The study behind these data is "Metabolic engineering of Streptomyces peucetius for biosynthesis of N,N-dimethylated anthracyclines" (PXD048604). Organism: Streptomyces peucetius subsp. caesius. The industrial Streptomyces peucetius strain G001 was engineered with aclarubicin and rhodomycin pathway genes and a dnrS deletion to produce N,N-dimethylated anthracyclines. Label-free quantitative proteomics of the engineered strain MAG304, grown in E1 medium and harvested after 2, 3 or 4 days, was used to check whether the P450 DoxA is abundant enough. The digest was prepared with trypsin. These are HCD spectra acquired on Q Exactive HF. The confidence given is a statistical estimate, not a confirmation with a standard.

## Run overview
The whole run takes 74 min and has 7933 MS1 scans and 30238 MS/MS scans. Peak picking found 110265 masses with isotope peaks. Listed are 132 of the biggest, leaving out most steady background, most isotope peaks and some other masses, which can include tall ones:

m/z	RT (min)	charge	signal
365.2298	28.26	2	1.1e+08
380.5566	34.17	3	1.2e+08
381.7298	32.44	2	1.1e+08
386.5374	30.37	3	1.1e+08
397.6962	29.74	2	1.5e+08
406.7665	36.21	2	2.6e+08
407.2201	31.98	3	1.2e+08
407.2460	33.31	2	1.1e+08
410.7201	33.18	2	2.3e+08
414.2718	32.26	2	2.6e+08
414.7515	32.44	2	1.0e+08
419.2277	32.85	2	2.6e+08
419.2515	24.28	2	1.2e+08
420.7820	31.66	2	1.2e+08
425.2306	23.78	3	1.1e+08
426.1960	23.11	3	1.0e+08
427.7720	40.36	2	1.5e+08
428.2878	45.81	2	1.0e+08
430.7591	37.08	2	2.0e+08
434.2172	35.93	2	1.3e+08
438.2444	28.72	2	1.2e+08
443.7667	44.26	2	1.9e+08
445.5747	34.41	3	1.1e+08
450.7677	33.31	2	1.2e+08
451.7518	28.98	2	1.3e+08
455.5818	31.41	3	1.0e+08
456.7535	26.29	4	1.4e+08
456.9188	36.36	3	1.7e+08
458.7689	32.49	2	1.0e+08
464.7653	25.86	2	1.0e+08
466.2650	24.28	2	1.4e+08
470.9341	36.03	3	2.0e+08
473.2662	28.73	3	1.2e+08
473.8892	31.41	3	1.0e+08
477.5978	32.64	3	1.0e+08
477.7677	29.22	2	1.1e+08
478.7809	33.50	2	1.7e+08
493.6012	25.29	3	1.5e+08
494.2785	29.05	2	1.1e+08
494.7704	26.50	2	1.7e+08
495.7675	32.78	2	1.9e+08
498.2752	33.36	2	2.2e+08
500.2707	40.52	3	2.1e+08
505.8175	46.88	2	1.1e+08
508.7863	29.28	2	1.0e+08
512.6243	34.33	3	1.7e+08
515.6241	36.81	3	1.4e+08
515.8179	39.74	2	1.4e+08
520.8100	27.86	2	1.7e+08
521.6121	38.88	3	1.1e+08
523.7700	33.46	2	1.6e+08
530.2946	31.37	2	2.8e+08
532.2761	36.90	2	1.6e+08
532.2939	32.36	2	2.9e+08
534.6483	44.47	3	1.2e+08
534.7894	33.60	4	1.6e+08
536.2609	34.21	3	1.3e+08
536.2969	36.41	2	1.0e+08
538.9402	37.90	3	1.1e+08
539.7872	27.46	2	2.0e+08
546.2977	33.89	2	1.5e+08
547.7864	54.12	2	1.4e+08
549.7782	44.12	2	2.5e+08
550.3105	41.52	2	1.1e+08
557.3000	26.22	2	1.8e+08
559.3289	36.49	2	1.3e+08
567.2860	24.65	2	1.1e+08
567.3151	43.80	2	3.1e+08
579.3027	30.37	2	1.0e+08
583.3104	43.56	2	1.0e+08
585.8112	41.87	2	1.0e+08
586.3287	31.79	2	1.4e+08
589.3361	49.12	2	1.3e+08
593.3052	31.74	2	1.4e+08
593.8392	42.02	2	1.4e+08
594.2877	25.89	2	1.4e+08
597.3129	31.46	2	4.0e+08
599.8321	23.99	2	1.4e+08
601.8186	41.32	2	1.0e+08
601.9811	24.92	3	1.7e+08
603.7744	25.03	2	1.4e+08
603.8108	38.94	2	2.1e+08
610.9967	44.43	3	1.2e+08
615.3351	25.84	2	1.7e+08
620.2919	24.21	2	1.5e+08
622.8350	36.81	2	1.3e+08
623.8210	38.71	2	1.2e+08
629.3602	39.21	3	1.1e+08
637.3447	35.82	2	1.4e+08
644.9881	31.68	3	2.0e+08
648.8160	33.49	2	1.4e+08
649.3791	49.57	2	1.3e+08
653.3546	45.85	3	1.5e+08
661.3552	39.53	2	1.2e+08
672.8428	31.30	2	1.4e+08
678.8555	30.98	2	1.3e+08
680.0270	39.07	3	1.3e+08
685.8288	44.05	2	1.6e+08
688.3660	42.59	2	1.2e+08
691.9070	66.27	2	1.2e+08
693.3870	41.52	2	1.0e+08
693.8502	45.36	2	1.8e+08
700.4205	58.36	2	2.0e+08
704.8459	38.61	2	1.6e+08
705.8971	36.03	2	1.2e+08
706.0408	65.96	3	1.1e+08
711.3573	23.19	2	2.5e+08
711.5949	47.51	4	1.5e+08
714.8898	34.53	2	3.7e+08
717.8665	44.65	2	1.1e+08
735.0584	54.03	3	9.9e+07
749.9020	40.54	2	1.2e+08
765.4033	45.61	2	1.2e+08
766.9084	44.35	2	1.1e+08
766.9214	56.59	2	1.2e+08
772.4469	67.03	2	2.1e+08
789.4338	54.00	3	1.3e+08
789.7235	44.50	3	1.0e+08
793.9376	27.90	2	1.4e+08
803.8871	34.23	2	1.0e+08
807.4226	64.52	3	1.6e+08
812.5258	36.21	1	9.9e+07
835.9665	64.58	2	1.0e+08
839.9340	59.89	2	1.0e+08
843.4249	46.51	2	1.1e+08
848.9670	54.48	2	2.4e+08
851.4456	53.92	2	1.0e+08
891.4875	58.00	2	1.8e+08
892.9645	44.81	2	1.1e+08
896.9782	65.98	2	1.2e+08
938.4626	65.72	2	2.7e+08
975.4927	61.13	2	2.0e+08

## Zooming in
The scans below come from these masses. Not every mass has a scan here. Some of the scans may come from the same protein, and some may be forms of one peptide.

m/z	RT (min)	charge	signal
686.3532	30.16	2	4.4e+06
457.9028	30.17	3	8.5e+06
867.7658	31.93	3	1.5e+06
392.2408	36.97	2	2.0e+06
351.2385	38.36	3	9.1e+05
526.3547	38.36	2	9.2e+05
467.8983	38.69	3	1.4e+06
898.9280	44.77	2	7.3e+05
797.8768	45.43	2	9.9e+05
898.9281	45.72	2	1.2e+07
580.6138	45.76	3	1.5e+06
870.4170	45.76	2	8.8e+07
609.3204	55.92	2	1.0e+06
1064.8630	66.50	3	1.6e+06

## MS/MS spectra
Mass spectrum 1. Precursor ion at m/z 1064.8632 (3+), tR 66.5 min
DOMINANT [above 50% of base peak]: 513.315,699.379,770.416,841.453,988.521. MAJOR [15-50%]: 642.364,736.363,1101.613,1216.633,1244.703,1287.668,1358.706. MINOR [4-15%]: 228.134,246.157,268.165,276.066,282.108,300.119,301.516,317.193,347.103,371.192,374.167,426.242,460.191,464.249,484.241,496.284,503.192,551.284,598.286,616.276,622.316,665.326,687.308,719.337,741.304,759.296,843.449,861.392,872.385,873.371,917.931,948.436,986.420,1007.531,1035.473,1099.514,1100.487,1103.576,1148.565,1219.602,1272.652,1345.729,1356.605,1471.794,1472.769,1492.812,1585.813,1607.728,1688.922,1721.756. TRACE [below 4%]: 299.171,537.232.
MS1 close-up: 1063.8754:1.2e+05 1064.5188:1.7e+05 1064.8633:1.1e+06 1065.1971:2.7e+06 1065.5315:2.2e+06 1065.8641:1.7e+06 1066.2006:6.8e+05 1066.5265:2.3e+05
Match: AKYTSANPDSLAC(+57.02)DLNLAADLFAAGEPVAAR (confident, 99%)
Explained peaks: 228.134 internal-LN, 246.157 y2, 268.165 internal-PVA, 276.066 internal-C(+57.02)D, 282.108 internal-PDS-H2O, 299.171 internal-NLA, 300.119 internal-PDS, 317.193 y3, 347.103 internal-AC(+57.02)D, 371.192 internal-LAAD, 374.167 internal-TSAN, 464.249 b4, 484.241 internal-PDSLA, 496.284 y5-NH3, 503.192 internal-C(+57.02)DLN, 513.315 y5, 551.284 b5, 622.316 b6, 642.364 y6, 699.379 y7, 719.337 b7-NH3, 736.363 b7, 770.416 y8, 841.453 y9, 861.392 b16 2+, 917.931 b17 2+, 948.436 b9, 988.521 y10, 1035.473 b10, 1101.613 y11, 1148.565 b11, 1216.633 y12, 1219.602 b12, 1287.668 y13, 1358.706 y14, 1471.794 y15, 1585.813 y16, 1607.728 b15, 1721.756 b16

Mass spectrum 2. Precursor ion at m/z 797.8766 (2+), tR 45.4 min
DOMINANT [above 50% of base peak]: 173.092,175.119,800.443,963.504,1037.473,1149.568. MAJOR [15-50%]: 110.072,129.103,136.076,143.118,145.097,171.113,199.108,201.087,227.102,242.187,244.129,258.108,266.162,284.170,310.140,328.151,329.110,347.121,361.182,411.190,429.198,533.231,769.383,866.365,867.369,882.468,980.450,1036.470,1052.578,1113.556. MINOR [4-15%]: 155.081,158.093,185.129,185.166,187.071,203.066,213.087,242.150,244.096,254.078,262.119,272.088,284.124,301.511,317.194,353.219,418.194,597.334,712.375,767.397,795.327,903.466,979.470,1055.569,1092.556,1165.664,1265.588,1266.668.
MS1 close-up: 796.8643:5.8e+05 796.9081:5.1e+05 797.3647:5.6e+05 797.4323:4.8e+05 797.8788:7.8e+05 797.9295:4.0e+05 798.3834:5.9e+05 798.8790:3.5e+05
Match: DSSGVGEYPVTWAAR (confident, 99%)
Explained peaks: 136.076 immonium Y, 158.093 y1-NH3, 175.119 y1, 203.066 b2, 244.129 internal-SGV, 272.088 b3-H2O, 317.194 y3, 329.110 b4-H2O, 347.121 b4, 800.443 y7, 963.504 y8, 1092.556 y9, 1149.568 y10

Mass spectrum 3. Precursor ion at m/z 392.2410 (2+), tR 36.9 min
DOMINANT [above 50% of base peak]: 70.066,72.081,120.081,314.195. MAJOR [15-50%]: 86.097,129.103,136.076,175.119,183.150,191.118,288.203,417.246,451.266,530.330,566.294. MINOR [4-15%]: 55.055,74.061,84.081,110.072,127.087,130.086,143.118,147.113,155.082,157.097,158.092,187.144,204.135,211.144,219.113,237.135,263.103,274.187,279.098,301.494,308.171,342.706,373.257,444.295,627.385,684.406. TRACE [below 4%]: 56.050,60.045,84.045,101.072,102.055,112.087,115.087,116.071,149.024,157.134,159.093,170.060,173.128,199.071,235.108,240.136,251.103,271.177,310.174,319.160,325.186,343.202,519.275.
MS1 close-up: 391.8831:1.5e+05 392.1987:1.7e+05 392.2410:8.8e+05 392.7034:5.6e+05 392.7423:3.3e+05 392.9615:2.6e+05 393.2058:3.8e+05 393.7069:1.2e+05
Match: VGPLELR (confident, 99%)
Explained peaks: 70.066 immonium P, 72.081 immonium V, 84.045 immonium E-H2O, 86.097 immonium L/I, 102.055 immonium E, 112.087 immonium R-NH3, 127.087 internal-GP-CO, 129.103 a2, 155.082 internal-GP, 157.097 b2, 158.092 y1-NH3, 175.119 y1, 183.150 internal-PL-CO, 211.144 internal-PL, 271.177 y2-NH3, 288.203 y2, 314.195 y5 2+, 342.706 y6 2+, 417.246 y3, 530.330 y4, 627.385 y5, 684.406 y6

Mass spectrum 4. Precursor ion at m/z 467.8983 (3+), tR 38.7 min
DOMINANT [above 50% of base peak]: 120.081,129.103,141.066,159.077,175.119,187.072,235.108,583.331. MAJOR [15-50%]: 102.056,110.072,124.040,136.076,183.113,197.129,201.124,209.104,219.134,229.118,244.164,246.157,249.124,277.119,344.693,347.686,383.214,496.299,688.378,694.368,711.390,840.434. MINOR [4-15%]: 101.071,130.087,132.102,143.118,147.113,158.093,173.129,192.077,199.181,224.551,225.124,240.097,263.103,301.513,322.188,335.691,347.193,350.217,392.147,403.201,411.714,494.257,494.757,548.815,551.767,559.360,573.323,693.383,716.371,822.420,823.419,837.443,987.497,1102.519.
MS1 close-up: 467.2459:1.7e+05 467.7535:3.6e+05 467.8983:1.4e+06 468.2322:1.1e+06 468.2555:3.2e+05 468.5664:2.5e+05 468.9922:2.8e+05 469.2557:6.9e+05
Match: GELDFEQSLHAR (confident, 99%)
Explained peaks: 101.071 immonium Q, 102.056 immonium E, 110.072 immonium H, 120.081 immonium F, 158.093 y1-NH3, 159.077 a2, 173.129 internal-SL-CO, 175.119 y1, 183.113 internal-SL-H2O, 187.072 b2, 201.124 internal-SL, 209.104 internal-HA, 229.118 internal-LD, 235.108 internal-DF-CO, 246.157 y2, 249.124 internal-FE-CO, 263.103 internal-DF, 277.119 internal-FE, 322.188 internal-LHA, 347.193 y6-H2O 2+, 347.686 y6-NH3 2+, 383.214 y3, 392.147 internal-DFE, 411.714 y7-H2O 2+, 494.257 y8 2+, 494.757 y8 2+ isotope, 496.299 y4, 551.767 y9 2+, 583.331 y5, 693.383 y6-H2O, 694.368 y6-NH3, 711.390 y6, 822.420 y7-H2O, 823.419 y7-H2O isotope, 840.434 y7, 987.497 y8, 1102.519 y9

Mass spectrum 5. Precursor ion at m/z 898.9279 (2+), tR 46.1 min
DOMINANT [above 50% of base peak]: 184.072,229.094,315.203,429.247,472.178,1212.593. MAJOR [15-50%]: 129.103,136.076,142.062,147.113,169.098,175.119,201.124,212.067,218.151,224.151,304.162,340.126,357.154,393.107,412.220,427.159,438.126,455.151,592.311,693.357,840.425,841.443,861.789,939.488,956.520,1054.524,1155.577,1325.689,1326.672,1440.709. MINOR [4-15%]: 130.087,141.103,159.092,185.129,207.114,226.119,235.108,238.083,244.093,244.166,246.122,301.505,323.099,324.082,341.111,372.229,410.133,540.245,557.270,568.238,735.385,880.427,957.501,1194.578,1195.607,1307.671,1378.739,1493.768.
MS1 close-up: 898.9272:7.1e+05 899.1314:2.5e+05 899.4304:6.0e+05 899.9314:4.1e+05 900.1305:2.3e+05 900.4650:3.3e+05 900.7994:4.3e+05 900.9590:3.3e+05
Match: (+57.02)-GNQDLGTDVFTYNPAK (doubtful, 30%)
Explained peaks: 129.103 y1-H2O, 130.087 y1-NH3, 136.076 immonium Y, 141.103 internal-PA-CO, 147.113 y1, 169.098 internal-PA, 201.124 y2-NH3, 212.067 b2-NH3, 218.151 y2, 229.094 b2, 244.093 internal-QD, 315.203 y3, 340.126 b3-NH3, 357.154 b3, 412.220 y4-NH3, 429.247 y4, 455.151 b4-NH3, 472.178 b4, 568.238 b5-NH3, 592.311 y5, 693.357 y6, 840.425 y7, 939.488 y8, 1054.524 y9, 1155.577 y10, 1194.578 y11-H2O, 1212.593 y11, 1307.671 y12-H2O, 1325.689 y12, 1440.709 y13

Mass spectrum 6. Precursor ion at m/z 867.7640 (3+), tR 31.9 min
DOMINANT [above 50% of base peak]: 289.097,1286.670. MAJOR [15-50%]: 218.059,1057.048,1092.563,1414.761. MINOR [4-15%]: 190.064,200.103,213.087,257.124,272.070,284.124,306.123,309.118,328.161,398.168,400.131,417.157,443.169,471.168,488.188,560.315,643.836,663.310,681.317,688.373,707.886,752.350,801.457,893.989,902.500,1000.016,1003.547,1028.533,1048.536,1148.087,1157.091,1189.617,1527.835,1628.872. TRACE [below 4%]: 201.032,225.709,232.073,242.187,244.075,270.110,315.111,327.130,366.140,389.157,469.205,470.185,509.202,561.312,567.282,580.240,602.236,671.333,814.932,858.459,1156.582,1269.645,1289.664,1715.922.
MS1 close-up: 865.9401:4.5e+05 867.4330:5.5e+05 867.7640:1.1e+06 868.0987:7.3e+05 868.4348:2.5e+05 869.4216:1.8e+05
Match: no peptide assigned

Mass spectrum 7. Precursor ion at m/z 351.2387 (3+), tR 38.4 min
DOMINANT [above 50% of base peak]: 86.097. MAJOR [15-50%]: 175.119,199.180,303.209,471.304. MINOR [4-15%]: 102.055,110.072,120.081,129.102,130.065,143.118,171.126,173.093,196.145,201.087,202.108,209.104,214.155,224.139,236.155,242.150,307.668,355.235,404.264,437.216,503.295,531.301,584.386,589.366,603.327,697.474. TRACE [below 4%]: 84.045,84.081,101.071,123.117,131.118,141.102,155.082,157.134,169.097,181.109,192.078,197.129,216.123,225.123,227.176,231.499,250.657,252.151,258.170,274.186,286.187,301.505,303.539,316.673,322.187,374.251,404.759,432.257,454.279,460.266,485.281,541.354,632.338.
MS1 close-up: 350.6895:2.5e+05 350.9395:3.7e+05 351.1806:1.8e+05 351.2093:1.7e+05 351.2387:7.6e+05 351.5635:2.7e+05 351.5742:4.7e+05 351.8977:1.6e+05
Match: IIQLLPAKR (confident, 99%)
Explained peaks: 84.045 immonium Q-NH3, 84.081 immonium K-NH3, 86.097 immonium L/I, 101.071 immonium Q, 141.102 internal-PA-CO, 169.097 internal-PA, 175.119 y1, 199.180 a2, 214.155 internal-IQ-CO, 227.176 b2, 236.155 y4 2+, 242.150 internal-IQ, 286.187 y2-NH3, 303.209 y2, 355.235 b3, 374.251 y3, 404.759 y7-NH3 2+, 454.279 y4-NH3, 471.304 y4, 584.386 y5, 697.474 y6

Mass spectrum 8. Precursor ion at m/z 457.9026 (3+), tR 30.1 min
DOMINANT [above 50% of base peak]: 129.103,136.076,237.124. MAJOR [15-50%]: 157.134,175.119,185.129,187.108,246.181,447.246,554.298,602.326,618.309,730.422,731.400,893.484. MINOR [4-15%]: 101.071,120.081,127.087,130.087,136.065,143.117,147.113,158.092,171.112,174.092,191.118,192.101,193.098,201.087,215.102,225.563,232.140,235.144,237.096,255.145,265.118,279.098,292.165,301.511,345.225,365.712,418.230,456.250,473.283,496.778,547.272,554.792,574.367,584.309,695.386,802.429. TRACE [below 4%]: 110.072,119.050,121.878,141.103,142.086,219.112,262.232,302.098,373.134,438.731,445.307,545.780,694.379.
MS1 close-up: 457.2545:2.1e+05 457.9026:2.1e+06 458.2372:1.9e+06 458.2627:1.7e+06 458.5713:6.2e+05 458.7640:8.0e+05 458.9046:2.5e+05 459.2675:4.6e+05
Match: TYDVYKEQLGR (confident, 99%)
Explained peaks: 101.071 immonium Q, 136.076 immonium Y, 143.117 internal-LG-CO, 158.092 y1-NH3, 171.112 internal-LG, 175.119 y1, 187.108 internal-DV-CO, 215.102 internal-DV, 232.140 y2, 237.124 a2, 265.118 b2, 279.098 internal-YD, 292.165 internal-YK, 345.225 y3, 365.712 y6 2+, 438.731 y7-NH3 2+, 447.246 y7 2+, 473.283 y4, 496.778 y8 2+, 545.780 y9-NH3 2+, 554.298 y9 2+, 584.309 y5-H2O, 602.326 y5, 730.422 y6, 893.484 y7
Apparently also in the isolation window: LAIAEGDVK, charge 2, m/z 458.26; its peaks: 147.113 y1, 185.129 b2, 246.181 y2, 418.230 y4, 547.272 y5, 618.309 y6, 802.429 y8

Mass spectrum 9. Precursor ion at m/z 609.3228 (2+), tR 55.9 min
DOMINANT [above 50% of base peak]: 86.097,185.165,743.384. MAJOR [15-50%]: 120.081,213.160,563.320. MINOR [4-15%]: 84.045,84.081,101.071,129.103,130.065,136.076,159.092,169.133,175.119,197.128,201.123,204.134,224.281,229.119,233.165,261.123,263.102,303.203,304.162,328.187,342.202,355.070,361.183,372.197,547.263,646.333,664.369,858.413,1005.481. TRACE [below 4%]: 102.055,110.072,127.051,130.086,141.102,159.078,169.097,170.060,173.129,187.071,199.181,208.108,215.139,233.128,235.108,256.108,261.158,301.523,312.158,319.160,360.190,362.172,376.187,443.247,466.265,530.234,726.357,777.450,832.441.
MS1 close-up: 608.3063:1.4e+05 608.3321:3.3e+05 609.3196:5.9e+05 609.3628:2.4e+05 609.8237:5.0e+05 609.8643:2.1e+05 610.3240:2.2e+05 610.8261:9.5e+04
Match: VLFDPVWGER (confident, 99%)
Explained peaks: 84.045 immonium E-H2O, 86.097 immonium L/I, 102.055 immonium E, 120.081 immonium F, 159.078 internal-GE-CO, 159.092 immonium W, 169.133 internal-PV-CO, 175.119 y1, 185.165 a2, 187.071 internal-GE, 197.128 internal-PV, 213.160 b2, 233.165 internal-LF-CO, 235.108 internal-FD-CO, 261.158 internal-LF, 263.102 internal-FD, 304.162 y2, 312.158 internal-DPV, 361.183 y3, 372.197 y6 2+, 376.187 internal-LFD, 530.234 y4-NH3, 547.263 y4, 646.333 y5, 726.357 y6-NH3, 743.384 y6, 858.413 y7, 1005.481 y8

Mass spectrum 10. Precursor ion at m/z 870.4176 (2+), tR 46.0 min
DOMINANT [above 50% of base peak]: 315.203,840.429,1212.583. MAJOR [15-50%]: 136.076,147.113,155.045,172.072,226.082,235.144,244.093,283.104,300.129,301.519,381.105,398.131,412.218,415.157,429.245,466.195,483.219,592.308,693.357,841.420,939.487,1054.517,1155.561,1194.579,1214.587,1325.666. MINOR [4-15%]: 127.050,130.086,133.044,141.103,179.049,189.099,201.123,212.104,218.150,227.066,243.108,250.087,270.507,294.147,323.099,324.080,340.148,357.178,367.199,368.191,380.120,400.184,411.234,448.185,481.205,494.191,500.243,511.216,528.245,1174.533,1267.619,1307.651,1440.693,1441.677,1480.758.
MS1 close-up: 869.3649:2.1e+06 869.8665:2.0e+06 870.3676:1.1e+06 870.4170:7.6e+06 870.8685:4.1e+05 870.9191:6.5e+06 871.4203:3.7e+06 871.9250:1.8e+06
Match: GNQDLGTDVFTYNPAK (confident, 99%)
Explained peaks: 130.086 y1-NH3, 136.076 immonium Y, 147.113 y1, 155.045 b2-NH3, 172.072 b2, 201.123 y2-NH3, 212.104 internal-NP, 218.150 y2, 243.108 internal-NQ, 244.093 internal-QD, 283.104 b3-NH3, 300.129 b3, 315.203 y3, 357.178 internal-QDL, 398.131 b4-NH3, 411.234 y4-H2O, 412.218 y4-NH3, 415.157 b4, 429.245 y4, 500.243 a5, 511.216 b5-NH3, 528.245 b5, 592.308 y5, 693.357 y6, 840.429 y7, 939.487 y8, 1054.517 y9, 1155.561 y10, 1194.579 y11-H2O, 1212.583 y11, 1307.651 y12-H2O, 1325.666 y12, 1440.693 y13

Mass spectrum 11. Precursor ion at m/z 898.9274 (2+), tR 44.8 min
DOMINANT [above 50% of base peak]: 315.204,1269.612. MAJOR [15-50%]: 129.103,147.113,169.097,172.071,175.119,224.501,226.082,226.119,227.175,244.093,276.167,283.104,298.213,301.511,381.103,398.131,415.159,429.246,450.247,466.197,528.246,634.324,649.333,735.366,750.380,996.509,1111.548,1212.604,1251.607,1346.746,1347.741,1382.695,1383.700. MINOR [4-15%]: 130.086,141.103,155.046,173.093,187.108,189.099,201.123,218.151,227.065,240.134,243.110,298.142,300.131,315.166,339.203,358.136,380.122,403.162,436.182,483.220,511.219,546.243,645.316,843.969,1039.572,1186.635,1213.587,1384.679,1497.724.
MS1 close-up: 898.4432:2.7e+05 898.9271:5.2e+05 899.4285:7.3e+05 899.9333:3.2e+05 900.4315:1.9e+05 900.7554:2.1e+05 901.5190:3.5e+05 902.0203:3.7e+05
Match: no confident match

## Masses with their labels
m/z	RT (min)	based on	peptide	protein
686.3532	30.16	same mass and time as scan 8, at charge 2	TYDVYKEQLGR	fxsT
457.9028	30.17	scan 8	TYDVYKEQLGR	fxsT
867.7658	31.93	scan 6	unassigned	-
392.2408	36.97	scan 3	VGPLELR	-
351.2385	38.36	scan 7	IIQLLPAKR	-
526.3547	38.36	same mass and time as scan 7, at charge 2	IIQLLPAKR	-
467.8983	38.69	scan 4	GELDFEQSLHAR	serB
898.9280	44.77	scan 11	unassigned	-
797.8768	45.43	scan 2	DSSGVGEYPVTWAAR	-
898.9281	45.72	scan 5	(+57.02)-GNQDLGTDVFTYNPAK (only a guess)	-
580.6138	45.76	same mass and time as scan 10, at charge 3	GNQDLGTDVFTYNPAK	-
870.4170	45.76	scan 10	GNQDLGTDVFTYNPAK	-
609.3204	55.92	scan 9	VLFDPVWGER	MBL fold metallo-hydrolase (A0ABY6IFJ5)
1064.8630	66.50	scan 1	AKYTSANPDSLAC(+57.02)DLNLAADLFAAGEPVAAR	fxsT

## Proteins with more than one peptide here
- Scans 1 and 8: 2 peptides of FxSxx-COOH system tetratricopeptide repeat protein (fxsT, A0ABY6I2X8). These scans cover residues 1070-1080 and 1118-1148 of its 1313 residues.